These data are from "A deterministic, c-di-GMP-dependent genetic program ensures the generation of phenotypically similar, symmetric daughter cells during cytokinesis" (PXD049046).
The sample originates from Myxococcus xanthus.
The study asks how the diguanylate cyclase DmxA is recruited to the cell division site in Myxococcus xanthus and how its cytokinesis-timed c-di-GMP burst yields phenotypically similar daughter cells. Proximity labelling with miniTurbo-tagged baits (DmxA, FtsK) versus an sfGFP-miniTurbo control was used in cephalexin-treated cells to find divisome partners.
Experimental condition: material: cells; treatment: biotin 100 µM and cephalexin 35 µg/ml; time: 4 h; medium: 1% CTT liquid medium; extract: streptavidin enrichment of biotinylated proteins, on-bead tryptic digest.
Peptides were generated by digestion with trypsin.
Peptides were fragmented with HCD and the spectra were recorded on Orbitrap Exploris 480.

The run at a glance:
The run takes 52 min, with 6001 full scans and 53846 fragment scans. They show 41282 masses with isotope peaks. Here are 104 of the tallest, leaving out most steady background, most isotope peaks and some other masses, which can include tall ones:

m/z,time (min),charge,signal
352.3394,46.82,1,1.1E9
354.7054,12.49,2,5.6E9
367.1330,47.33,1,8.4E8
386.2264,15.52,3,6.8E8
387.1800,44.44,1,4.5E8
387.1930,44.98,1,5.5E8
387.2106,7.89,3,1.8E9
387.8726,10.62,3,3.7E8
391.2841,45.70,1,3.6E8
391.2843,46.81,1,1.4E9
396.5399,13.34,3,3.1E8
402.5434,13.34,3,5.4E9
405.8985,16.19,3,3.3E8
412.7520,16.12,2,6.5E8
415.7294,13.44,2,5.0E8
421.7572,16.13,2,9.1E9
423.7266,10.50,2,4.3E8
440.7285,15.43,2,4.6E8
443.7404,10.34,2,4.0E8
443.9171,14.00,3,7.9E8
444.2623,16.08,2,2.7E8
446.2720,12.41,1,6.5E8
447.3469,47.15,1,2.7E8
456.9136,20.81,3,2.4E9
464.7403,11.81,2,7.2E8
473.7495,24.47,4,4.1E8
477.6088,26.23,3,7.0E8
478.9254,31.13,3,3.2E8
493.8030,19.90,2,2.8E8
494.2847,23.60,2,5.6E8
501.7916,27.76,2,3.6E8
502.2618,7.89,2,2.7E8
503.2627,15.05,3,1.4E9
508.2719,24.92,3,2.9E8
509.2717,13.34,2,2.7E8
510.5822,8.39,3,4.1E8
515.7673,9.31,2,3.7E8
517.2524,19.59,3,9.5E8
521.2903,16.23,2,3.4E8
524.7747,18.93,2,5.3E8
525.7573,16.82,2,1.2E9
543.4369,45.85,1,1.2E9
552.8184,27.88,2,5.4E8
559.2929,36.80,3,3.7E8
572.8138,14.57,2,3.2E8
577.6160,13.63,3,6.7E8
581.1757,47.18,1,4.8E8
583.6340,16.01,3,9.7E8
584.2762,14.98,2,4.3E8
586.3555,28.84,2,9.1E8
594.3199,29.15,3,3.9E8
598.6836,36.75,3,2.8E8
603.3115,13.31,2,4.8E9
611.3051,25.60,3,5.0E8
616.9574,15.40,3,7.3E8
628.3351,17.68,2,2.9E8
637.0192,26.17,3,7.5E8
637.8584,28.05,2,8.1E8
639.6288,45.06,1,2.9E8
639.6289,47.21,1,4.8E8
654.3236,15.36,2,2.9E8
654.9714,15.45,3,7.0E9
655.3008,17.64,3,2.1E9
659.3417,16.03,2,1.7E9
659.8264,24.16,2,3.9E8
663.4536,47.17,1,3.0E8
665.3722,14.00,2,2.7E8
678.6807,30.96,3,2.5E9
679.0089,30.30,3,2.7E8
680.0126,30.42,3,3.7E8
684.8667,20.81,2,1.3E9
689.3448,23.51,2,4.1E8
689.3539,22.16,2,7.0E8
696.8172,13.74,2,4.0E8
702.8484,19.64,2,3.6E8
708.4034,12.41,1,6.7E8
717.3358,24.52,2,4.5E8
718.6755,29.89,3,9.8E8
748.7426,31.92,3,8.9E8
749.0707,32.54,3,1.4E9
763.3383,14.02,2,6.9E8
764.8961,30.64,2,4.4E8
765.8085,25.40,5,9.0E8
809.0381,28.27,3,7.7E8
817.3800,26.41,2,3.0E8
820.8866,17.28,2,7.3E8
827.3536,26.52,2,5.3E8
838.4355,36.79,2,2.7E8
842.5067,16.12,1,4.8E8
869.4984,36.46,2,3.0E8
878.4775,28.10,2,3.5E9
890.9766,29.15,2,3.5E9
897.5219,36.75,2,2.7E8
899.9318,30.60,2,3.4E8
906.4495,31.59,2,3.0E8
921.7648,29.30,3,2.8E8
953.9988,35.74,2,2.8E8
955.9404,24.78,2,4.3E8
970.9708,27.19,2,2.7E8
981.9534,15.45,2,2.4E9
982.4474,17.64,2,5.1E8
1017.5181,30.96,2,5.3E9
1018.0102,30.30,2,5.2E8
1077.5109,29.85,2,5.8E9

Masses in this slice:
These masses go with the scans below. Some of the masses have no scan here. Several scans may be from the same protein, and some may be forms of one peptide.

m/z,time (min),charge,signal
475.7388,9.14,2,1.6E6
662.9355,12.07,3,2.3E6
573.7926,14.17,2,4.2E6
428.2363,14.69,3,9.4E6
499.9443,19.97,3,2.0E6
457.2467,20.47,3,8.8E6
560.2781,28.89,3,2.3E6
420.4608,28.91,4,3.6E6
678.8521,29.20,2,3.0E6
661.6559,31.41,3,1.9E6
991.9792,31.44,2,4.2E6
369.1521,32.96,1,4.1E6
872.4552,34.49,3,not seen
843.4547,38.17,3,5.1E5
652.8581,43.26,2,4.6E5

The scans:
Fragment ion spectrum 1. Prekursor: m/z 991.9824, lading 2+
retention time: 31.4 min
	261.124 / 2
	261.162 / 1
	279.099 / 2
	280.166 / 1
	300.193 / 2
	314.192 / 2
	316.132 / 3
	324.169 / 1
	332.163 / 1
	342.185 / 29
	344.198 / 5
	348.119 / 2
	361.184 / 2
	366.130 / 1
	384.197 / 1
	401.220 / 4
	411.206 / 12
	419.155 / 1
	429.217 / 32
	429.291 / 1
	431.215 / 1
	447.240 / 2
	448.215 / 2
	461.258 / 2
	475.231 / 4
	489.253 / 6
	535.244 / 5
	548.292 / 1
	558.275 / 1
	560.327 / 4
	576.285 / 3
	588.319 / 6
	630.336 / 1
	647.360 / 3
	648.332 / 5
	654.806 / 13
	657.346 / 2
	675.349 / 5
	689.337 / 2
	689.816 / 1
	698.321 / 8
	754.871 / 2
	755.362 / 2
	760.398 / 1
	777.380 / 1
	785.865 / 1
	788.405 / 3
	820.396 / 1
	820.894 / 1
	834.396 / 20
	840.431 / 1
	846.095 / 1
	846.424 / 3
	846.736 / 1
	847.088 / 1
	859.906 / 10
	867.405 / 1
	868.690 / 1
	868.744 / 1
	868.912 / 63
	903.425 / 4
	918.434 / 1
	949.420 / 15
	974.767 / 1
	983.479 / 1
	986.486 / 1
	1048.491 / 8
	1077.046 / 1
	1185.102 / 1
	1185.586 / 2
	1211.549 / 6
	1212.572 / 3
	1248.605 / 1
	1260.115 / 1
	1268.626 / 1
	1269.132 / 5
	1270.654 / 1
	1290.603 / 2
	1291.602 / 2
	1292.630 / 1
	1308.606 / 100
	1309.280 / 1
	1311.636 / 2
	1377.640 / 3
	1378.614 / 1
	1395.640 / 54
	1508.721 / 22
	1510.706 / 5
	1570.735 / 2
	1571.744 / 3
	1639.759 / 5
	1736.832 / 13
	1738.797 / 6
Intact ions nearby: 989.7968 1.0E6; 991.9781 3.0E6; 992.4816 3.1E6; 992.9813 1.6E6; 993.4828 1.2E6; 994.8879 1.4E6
Ranking:
1) FVPMLSPYVDGELSSGER - 0.99
Source protein: Putative zinc-finger domain-containing protein (BHS09_33890, A0AAE6G613)
Annotation: 1308.606 [y12], 868.912 [y16 2+], 1395.640 [y13], 429.217 [internal PMLS], 342.185 [internal PML], 1508.721 [y14], 834.396 [y8], 949.420 [y9], 654.806 [y12 2+], 1736.832 [y16], 859.906 [y16-H2O 2+], 1048.491 [y10], 698.321 [y13 2+], 1211.549 [y11], 588.319 [b5], 675.349 [b6], 1639.759 [y15], 344.198 [b3], 648.332 [y6], 535.244 [y5], 475.231 [b4], 560.327 [a5], 647.360 [a6], 1377.640 [y13-H2O], 689.337 [internal PMLSPY], 657.346 [b6-H2O], 261.124 [internal PY], 447.240 [a4], 754.871 [y14 2+], 448.215 [y4], 1291.602 [y12-H2O isotope], 1290.603 [y12-H2O], 361.184 [y3], 332.163 [internal MLS], 777.380 [y7], 918.434 [y17 2+], 689.816 [y13-NH3 2+], 1378.614 [y13-NH3], 820.894 [y15 2+ isotope], 983.479 [parent-NH3 2+], 820.396 [y15 2+]

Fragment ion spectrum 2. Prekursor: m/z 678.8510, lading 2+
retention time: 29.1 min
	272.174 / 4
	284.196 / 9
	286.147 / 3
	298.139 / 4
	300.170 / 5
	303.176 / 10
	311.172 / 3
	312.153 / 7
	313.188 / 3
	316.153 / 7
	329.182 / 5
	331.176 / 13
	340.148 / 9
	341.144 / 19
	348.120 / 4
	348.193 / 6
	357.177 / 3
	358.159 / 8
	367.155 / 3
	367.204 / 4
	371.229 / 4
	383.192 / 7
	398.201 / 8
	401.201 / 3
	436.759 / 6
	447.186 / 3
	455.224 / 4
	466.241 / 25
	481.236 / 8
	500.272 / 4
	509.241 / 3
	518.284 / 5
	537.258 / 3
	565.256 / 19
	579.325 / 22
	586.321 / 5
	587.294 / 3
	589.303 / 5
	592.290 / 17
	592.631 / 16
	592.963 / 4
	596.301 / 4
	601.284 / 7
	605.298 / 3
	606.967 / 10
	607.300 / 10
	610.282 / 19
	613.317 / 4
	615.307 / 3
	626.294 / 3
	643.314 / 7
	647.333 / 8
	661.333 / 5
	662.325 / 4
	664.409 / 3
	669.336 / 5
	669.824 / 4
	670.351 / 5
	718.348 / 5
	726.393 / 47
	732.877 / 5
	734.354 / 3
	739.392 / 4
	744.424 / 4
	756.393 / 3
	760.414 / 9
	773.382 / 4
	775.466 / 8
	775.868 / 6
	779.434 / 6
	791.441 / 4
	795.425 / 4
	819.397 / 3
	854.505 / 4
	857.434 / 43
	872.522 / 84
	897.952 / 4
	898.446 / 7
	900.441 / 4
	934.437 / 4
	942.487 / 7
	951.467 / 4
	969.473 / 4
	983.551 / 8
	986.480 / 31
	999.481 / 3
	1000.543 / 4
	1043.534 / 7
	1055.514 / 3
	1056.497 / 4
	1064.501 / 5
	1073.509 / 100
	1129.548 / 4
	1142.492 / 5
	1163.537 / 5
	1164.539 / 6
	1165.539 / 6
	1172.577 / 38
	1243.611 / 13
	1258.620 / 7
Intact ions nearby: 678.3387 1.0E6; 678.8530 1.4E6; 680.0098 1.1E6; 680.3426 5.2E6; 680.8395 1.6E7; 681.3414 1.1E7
Ranking:
1) LAVSEMFLYQR - 0.99
Source protein: Putative zinc-finger domain-containing protein (BHS09_33890, A0AAE6G613)
Annotation: 1073.509 [y8], 726.393 [y5], 857.434 [y6], 1172.577 [y9], 986.480 [y7], 466.241 [y3], 579.325 [y4], 1243.611 [y10], 303.176 [y2], 284.196 [b3], 371.229 [b4], 500.272 [b5], 348.120 [internal SEM], 537.258 [y8 2+]
Apparently also in the isolation window: INTQWLLTSGTTEANAWK, charge 3, m/z 678.68; its peaks: 329.182 [b3], 718.348 [y6], 819.397 [y7], 1064.501 [y10]

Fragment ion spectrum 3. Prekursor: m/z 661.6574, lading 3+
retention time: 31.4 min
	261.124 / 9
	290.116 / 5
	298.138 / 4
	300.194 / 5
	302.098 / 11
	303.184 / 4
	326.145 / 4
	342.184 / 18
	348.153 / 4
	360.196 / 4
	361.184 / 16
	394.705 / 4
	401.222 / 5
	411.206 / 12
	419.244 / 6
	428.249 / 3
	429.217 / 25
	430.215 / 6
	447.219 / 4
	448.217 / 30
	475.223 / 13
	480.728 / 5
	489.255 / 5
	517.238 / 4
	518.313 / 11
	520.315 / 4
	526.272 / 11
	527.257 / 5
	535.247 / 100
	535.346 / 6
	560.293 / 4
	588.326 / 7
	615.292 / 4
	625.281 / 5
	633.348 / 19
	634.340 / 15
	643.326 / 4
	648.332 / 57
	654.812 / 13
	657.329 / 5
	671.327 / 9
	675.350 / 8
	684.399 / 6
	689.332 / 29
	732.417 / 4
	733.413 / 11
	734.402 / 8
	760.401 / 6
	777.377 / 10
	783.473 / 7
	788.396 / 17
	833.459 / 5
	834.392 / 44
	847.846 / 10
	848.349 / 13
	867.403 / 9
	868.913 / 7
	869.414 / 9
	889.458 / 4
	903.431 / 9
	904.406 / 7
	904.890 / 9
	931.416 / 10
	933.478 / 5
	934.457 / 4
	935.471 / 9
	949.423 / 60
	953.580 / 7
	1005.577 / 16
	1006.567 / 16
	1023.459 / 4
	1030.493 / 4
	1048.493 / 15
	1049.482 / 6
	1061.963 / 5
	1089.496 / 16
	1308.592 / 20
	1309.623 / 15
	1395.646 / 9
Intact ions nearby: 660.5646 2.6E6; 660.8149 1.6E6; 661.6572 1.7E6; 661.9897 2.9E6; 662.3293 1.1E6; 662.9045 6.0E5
The same neutral mass as scan 1, at another charge and at about the same time. The peaks in common include scan 1's y7, y8, y9, y10, y12, y12 2+, y13 and y16 2+.
Ranking:
1) FVPMLSPYVDGELSSGER - 0.99
Source protein: Putative zinc-finger domain-containing protein (BHS09_33890, A0AAE6G613)
Annotation: 535.247 [y5], 949.423 [y9], 648.332 [y6], 834.392 [y8], 448.217 [y4], 689.332 [internal PMLSPY], 429.217 [internal PMLS], 1308.592 [y12], 342.184 [internal PML], 361.184 [y3], 1048.493 [y10], 475.223 [y9 2+], 654.812 [y12 2+], 302.098 [internal DGE], 526.272 [internal PMLSP], 777.377 [y7], 931.416 [y9-H2O], 935.471 [b8], 1395.646 [y13], 261.124 [internal PY], 869.414 [y16 2+ isotope], 675.350 [b6], 868.913 [y16 2+], 588.326 [b5], 348.153 [internal SPY], 517.238 [y5-H2O], 1030.493 [y10-H2O], 360.196 [internal PYV]

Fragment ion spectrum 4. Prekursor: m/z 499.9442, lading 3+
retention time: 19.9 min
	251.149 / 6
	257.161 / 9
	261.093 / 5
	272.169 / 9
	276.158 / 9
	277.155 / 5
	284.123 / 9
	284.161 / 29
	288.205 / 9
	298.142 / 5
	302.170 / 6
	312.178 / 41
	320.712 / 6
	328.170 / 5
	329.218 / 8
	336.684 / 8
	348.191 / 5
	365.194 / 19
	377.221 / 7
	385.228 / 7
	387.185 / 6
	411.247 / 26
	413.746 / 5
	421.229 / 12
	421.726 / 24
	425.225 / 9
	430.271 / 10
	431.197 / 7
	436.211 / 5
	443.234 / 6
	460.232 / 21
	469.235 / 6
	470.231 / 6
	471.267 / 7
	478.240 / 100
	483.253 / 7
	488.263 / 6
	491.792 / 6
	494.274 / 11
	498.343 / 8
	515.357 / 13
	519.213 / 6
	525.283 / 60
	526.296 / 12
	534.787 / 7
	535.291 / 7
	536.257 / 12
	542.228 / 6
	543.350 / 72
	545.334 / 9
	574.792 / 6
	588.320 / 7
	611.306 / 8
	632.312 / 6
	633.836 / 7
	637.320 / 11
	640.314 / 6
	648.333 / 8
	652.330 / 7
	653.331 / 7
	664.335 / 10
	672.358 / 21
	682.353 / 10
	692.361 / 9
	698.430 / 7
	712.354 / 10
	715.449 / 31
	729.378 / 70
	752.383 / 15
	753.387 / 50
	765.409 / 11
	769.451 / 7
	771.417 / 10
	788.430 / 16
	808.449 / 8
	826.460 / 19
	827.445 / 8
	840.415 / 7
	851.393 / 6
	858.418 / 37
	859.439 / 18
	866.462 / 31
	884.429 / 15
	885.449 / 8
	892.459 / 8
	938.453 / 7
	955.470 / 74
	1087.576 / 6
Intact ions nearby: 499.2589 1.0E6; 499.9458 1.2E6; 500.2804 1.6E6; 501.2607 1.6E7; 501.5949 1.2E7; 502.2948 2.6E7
Ranking:
1) KLSTLPEGFNVHR - 0.99
Source protein: oxoglutarate dehydrogenase (succinyl-transferring) (sucA, Q1CZK3)
Annotation: 478.240 [y8 2+], 955.470 [y8], 543.350 [b5], 729.378 [y6], 525.283 [y4], 312.178 [y2], 858.418 [y7], 284.161 [internal LST-H2O], 411.247 [y3], 672.358 [y5], 365.194 [y6 2+], 826.460 [b8], 515.357 [a5], 494.274 [parent-NH3 3+], 712.354 [y6-NH3], 430.271 [b4], 284.123 [internal PEG], 336.684 [y5 2+], 808.449 [b8-H2O], 329.218 [b3], 840.415 [y7-H2O], 535.291 [b10-H2O 2+], 534.787 [y9 2+], 385.228 [b7 2+], 769.451 [b7], 938.453 [y8-NH3], 469.235 [y8-H2O 2+], 1087.576 [b10], 302.170 [internal LST], 328.170 [y5-NH3 2+]

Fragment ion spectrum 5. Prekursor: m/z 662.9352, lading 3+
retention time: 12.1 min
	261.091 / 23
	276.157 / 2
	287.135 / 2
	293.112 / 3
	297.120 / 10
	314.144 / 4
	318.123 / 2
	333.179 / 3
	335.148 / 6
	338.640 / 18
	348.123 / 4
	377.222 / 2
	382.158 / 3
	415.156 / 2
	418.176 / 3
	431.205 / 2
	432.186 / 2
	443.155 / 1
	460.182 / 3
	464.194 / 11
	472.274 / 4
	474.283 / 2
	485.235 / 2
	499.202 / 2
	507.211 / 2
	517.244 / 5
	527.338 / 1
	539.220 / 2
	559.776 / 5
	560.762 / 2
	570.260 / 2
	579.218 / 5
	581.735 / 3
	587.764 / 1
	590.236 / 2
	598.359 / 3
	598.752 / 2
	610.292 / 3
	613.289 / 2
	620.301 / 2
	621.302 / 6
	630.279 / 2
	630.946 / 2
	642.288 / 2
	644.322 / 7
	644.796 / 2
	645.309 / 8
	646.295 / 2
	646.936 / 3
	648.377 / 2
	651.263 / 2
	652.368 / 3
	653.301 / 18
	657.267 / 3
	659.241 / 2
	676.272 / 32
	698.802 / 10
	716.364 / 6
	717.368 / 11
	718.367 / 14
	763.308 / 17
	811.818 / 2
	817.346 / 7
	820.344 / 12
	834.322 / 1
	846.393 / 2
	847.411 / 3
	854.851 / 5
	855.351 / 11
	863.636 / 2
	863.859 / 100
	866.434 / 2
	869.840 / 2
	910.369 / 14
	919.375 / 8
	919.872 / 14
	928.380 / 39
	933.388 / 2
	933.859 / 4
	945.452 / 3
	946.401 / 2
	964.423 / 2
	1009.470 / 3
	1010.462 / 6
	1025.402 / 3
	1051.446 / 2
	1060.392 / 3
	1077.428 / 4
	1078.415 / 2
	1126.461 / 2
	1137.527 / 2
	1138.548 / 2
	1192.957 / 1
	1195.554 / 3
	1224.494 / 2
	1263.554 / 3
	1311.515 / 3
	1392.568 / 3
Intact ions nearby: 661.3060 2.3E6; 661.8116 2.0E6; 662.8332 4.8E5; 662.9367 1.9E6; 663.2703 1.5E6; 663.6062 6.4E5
Ranking:
1) MESNENRTDFSPDEC[Carbamidomethyl]R - 0.99
Source protein: oxoglutarate dehydrogenase (succinyl-transferring) (sucA, Q1CZK3)
Annotation: 863.859 [y14 2+], 928.380 [y15 2+], 676.272 [y5], 261.091 [b2], 338.640 [y5 2+], 763.308 [y6], 919.872 [y15-NH3 2+], 910.369 [y7], 820.344 [y13 2+], 464.194 [y3], 855.351 [y14-NH3 2+], 698.802 [y11 2+], 919.375 [y15-H2O 2+], 335.148 [y2], 579.218 [y4], 854.851 [y14-H2O 2+], 1077.428 [b9], 348.123 [b3], 1025.402 [y8], 657.267 [parent-NH3 3+], 1060.392 [b9-NH3], 382.158 [y6 2+], 1126.461 [y9], 659.241 [y5-NH3], 318.123 [y2-NH3], 1224.494 [b10], 539.220 [b9 2+]

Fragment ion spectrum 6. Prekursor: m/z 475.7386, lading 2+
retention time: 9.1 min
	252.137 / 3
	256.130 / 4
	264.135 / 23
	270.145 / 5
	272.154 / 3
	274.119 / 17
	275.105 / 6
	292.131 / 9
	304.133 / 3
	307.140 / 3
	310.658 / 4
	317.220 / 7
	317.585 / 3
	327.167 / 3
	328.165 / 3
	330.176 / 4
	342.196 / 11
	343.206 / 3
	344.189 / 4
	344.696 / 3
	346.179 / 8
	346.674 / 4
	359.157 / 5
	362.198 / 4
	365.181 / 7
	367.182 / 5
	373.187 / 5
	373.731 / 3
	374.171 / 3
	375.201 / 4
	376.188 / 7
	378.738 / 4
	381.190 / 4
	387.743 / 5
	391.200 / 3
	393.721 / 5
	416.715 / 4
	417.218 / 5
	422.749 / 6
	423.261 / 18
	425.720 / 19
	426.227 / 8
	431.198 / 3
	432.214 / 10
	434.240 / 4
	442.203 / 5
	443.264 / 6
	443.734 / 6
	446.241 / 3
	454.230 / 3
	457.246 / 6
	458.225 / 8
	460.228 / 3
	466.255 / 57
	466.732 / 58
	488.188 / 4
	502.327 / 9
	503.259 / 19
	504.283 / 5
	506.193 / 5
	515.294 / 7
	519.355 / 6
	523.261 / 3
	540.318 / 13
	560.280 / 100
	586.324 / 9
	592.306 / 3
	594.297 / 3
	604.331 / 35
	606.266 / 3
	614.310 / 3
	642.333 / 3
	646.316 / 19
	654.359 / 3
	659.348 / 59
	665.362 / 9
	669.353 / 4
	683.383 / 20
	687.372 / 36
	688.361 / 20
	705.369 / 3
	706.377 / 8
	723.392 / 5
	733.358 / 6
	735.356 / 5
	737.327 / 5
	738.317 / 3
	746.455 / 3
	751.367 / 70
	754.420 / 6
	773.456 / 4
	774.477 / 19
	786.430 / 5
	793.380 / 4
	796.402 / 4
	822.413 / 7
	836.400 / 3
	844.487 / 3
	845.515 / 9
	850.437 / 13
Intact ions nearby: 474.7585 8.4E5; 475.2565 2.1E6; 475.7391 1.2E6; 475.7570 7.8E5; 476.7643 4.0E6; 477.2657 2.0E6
Ranking: unassigned
Several fragments fit a peptide of similar m/z: VVM[Oxidation]TADAVK, charge 2, m/z 475.26; its peaks: 317.220 [y3], 346.179 [b3], 604.331 [y6], 751.367 [y7], 850.437 [y8]

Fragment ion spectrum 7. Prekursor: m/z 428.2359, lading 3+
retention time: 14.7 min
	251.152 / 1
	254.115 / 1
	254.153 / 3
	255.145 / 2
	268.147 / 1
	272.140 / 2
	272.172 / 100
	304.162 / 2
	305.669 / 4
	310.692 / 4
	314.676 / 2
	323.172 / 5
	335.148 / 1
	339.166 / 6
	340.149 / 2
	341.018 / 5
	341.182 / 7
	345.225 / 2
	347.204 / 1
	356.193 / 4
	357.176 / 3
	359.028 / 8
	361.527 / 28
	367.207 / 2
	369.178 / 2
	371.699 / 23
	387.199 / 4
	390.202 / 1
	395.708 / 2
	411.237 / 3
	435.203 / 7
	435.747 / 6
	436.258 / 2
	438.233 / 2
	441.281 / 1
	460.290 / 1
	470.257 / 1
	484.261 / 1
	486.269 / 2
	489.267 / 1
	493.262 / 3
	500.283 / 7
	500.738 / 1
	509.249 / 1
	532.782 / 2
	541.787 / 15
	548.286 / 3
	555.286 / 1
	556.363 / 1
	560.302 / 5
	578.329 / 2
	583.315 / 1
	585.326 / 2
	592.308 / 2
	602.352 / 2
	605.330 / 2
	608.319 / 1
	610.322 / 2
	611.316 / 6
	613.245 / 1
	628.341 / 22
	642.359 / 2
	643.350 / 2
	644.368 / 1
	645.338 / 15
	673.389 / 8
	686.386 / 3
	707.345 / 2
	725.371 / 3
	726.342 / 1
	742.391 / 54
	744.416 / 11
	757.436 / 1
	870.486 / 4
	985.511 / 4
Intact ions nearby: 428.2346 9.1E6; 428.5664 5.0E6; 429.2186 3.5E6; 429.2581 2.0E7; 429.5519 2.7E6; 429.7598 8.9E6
Ranking:
1) VTPDKPPLMER - 0.90
Source protein: Putative zinc-finger domain-containing protein (BHS09_33890, A0AAE6G613)
Annotation: 742.391 [y6], 361.527 [y9 3+], 371.699 [y6 2+], 645.338 [y5], 541.787 [y9 2+], 435.203 [y3], 341.182 [internal PDK], 435.747 [y7 2+], 323.172 [y5 2+], 870.486 [y7], 985.511 [y8], 493.262 [y8 2+], 725.371 [y6-NH3], 548.286 [y4], 592.308 [y10 2+], 532.782 [y9-H2O 2+], 304.162 [y2], 438.233 [internal PDKP], 484.261 [y8-H2O 2+]

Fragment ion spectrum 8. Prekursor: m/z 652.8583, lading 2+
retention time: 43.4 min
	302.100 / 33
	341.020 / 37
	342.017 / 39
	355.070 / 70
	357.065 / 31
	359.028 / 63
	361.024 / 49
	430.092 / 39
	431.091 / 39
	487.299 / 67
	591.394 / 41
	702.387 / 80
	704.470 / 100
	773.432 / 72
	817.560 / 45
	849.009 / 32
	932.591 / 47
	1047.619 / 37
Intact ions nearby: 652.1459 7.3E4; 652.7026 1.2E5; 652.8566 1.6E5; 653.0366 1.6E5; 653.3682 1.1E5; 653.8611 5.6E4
Ranking:
1) ADADDLIAFLLK - 0.90
Source protein: DEAD/DEAH box helicase (BHS09_29350, A0AAE6KV12)
Annotation: 704.470 [y6], 932.591 [y8], 817.560 [y7], 591.394 [y5], 1047.619 [y9], 302.100 [internal DAD]

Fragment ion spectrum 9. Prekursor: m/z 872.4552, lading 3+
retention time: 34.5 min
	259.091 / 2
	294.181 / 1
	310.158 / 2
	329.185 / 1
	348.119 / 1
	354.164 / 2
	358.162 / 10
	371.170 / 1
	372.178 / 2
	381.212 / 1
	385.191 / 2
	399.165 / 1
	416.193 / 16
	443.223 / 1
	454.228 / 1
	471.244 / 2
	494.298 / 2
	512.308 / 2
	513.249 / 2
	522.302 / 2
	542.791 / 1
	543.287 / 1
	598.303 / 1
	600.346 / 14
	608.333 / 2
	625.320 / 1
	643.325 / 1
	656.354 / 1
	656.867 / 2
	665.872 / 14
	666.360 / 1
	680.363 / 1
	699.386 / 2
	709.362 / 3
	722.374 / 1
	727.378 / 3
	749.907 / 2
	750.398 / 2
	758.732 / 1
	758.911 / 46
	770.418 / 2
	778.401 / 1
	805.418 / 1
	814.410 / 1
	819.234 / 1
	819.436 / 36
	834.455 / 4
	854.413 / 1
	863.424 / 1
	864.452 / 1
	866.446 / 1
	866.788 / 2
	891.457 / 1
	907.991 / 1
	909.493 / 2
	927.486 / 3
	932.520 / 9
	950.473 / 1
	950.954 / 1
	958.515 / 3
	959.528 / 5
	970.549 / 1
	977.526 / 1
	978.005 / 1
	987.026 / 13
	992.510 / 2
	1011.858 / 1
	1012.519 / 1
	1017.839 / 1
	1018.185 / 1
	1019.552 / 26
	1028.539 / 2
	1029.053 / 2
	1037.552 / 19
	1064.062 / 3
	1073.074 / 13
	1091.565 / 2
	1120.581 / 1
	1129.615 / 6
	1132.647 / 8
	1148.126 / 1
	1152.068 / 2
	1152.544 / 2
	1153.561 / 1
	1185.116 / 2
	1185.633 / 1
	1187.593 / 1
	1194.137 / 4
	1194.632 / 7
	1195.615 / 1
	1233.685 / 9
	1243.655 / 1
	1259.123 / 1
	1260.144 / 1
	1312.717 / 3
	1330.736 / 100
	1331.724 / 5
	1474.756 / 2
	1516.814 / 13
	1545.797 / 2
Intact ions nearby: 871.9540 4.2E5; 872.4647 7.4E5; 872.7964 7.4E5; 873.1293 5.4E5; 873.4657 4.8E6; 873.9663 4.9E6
Ranking:
1) VEELATGTFQEVILDRVDPAGVTR - 0.90
Source protein: oxoglutarate dehydrogenase (succinyl-transferring) (sucA, Q1CZK3)
Annotation: 1037.552 [y19 2+], 600.346 [y6], 987.026 [y18 2+], 1073.074 [y20 2+], 358.162 [b3], 1194.632 [y22 2+ isotope], 1129.615 [y21 2+], 834.455 [y15 2+], 1194.137 [y22 2+], 1064.062 [y20-H2O 2+], 958.515 [y17 2+], 1185.116 [y22-H2O 2+], 866.788 [parent-NH3 3+], 471.244 [b4], 354.164 [internal EEL-H2O], 1028.539 [y19-H2O 2+], 372.178 [internal EEL], 770.418 [y14 2+], 1029.053 [y19-NH3 2+], 625.320 [b6-H2O], 1185.633 [y22-NH3 2+], 907.991 [y16 2+], 970.549 [y9], 643.325 [b6], 543.287 [y10 2+], 866.446 [parent-H2O 3+], 978.005 [y18-H2O 2+]

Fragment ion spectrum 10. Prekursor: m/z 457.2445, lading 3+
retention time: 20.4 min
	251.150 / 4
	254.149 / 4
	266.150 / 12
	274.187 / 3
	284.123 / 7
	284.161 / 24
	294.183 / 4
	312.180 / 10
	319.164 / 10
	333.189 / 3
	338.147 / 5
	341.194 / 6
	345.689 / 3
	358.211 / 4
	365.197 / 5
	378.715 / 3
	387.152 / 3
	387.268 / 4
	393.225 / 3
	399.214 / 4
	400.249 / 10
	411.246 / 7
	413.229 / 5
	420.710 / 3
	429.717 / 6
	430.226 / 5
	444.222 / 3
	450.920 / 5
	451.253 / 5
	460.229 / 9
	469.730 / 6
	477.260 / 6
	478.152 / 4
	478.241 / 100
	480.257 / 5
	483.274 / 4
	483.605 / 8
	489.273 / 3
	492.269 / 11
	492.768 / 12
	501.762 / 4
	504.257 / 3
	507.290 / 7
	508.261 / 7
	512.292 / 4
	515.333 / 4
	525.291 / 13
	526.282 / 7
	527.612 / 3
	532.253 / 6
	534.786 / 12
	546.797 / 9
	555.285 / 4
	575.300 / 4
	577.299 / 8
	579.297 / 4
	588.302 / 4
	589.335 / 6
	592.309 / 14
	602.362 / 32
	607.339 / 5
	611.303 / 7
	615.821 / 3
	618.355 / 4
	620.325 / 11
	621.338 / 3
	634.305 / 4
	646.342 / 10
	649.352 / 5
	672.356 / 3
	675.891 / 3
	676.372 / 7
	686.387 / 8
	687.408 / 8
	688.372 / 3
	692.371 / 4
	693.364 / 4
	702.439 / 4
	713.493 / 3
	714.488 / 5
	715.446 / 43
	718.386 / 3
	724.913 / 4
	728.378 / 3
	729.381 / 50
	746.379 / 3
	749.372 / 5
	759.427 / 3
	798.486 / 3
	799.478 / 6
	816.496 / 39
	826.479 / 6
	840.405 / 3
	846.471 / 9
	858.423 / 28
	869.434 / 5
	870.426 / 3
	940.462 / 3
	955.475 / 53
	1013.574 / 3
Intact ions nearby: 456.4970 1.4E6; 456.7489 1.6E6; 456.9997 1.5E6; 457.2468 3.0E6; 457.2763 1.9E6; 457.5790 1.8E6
Relative to scan 4, this peptide measures about 128.10 Da lighter. Shared peaks include that scan's y4, y5, y6, y6 2+, y7, y8, y8 2+ and y9 2+.
Ranking:
1) LSTLPEGFNVHR - 0.99
Source protein: oxoglutarate dehydrogenase (succinyl-transferring) (sucA, Q1CZK3)
Annotation: 478.241 [y8 2+], 955.475 [y8], 729.381 [y6], 858.423 [y7], 284.161 [b3-H2O], 525.291 [y4], 534.786 [y9 2+], 312.180 [y2], 411.246 [y3], 508.261 [y4-NH3], 284.123 [internal PEG], 469.730 [y8-NH3 2+], 429.717 [y7 2+], 365.197 [y6 2+], 672.356 [y5], 420.710 [y7-H2O 2+], 840.405 [y7-H2O]
Apparently also in the isolation window: PTISQLVR, charge 2, m/z 457.28; its peaks: 274.187 [y2], 515.333 [y4], 602.362 [y5], 715.446 [y6], 816.496 [y7]

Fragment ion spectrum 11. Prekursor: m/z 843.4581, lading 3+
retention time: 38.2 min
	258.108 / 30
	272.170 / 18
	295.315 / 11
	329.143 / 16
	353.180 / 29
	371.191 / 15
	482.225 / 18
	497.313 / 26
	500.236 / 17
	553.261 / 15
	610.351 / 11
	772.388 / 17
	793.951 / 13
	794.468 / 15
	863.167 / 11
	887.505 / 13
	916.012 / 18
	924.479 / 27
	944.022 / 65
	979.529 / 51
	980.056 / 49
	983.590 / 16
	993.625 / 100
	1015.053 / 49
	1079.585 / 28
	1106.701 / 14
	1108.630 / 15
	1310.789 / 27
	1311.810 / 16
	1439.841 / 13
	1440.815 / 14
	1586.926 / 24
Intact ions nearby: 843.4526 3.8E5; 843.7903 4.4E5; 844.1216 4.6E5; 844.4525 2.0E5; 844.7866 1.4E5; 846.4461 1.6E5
Ranking:
1) EIQEAAGGSVFEGFLPLAAQLKPR - 0.90
Source protein: DEAD/DEAH box helicase (BHS09_29350, A0AAE6KV12)
Annotation: 993.625 [y9], 944.022 [y18 2+], 979.529 [y19 2+], 1015.053 [y20 2+], 258.108 [internal QE], 353.180 [b3-H2O], 1079.585 [y21 2+], 1310.789 [y12], 497.313 [y9 2+], 1586.926 [y14], 272.170 [y2], 482.225 [b4-H2O], 500.236 [b4], 329.143 [internal QEA], 371.191 [b3], 553.261 [b5-H2O], 1106.701 [y10], 1439.841 [y13], 793.951 [y14 2+]

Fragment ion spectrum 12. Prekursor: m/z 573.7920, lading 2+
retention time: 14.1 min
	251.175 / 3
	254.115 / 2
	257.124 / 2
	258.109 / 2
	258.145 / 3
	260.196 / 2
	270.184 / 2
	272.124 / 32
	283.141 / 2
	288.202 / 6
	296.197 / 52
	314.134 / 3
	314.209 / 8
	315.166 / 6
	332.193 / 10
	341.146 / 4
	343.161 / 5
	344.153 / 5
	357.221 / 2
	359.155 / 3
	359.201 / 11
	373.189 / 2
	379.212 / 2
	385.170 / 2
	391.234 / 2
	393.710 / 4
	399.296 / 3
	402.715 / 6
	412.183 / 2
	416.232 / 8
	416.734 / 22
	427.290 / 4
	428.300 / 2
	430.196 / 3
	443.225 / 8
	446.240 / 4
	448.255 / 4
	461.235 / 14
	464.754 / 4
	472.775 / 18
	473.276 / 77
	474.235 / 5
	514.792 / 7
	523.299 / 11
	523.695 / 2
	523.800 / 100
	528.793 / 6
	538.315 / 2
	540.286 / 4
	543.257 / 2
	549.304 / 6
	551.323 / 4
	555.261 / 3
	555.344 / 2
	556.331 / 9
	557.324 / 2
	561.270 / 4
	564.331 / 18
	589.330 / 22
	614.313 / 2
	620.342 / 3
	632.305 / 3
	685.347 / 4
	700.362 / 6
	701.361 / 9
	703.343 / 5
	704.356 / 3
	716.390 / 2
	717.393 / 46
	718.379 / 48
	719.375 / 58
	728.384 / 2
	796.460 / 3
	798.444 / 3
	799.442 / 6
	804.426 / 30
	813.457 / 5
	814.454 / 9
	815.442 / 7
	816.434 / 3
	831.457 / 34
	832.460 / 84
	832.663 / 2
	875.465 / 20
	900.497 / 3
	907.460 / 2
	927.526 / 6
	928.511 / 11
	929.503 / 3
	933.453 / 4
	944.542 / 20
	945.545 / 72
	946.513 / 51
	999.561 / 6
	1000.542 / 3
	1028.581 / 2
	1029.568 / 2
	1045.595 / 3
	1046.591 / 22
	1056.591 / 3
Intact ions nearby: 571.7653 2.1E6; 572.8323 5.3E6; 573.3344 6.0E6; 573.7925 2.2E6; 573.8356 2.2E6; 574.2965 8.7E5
Ranking:
1) AEAASPATGFPK - 0.99
Source protein: oxoglutarate dehydrogenase (succinyl-transferring) (sucA, Q1CZK3)
Annotation: 717.393 [y7], 272.124 [b3], 804.426 [y8], 875.465 [y9], 359.201 [y7 2+], 315.166 [a4], 402.715 [y8 2+], 700.362 [y7-NH3], 549.304 [y5], 474.235 [internal PATGF], 343.161 [b4], 464.754 [y10-H2O 2+], 448.255 [y4], 393.710 [y8-H2O 2+], 620.342 [y6], 430.196 [b5], 359.155 [internal EAAS], 412.183 [b5-H2O], 254.115 [b3-H2O], 391.234 [y3]

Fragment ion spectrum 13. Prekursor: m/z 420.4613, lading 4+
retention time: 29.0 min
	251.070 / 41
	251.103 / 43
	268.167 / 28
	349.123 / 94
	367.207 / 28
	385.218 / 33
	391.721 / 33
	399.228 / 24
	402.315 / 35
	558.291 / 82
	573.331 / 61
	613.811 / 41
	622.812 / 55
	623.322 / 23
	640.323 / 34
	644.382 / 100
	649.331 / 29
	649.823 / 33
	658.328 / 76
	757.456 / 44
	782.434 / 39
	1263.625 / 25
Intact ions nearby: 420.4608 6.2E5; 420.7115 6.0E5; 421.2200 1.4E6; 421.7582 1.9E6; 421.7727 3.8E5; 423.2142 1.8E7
Ranking:
1) LSYAEGFEHFLHTK - 0.90
Source protein: oxoglutarate dehydrogenase (succinyl-transferring) (sucA, Q1CZK3)
Annotation: 558.291 [y9 2+], 658.328 [y11 2+], 622.812 [y10 2+], 251.103 [internal SY], 613.811 [y10-H2O 2+], 782.434 [y6], 649.823 [y11-NH3 2+], 391.721 [y6 2+], 385.218 [y3], 649.331 [y11-H2O 2+], 367.207 [y3-H2O]

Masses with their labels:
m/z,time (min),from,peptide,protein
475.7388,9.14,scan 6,unknown,-
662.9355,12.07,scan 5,MESNENRTDFSPDEC[Carbamidomethyl]R,sucA
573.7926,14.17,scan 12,AEAASPATGFPK,sucA
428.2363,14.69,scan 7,VTPDKPPLMER,Putative zinc-finger domain-containing protein (A0AAE6G613)
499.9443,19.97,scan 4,KLSTLPEGFNVHR,sucA
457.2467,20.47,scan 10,LSTLPEGFNVHR,sucA
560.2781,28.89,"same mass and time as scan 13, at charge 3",LSYAEGFEHFLHTK,sucA
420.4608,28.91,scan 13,LSYAEGFEHFLHTK,sucA
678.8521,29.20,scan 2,LAVSEMFLYQR,Putative zinc-finger domain-containing protein (A0AAE6G613)
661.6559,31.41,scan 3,FVPMLSPYVDGELSSGER,Putative zinc-finger domain-containing protein (A0AAE6G613)
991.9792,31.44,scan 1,FVPMLSPYVDGELSSGER,Putative zinc-finger domain-containing protein (A0AAE6G613)
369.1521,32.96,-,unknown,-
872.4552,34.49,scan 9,VEELATGTFQEVILDRVDPAGVTR,sucA
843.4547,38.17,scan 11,EIQEAAGGSVFEGFLPLAAQLKPR,DEAD/DEAH box helicase (A0AAE6KV12)
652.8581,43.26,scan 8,ADADDLIAFLLK,DEAD/DEAH box helicase (A0AAE6KV12)

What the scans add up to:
- Scans 1, 2, 3 and 7: 3 peptides of Putative zinc-finger domain-containing protein (BHS09_33890, A0AAE6G613). These scans cover residues 10-27, 78-88 and 91-101 of its 214 residues.
- Scans 4, 5, 9, 10, 12 and 13: 6 peptides of oxoglutarate dehydrogenase (succinyl-transferring) (sucA, Q1CZK3). These scans cover residues 200-215, 221-234, 581-593, 814-837 and 930-941 of its 963 residues.
- Scans 8 and 11: 2 peptides of DEAD/DEAH box helicase (BHS09_29350, A0AAE6KV12). These scans cover residues 413-448 of its 809 residues.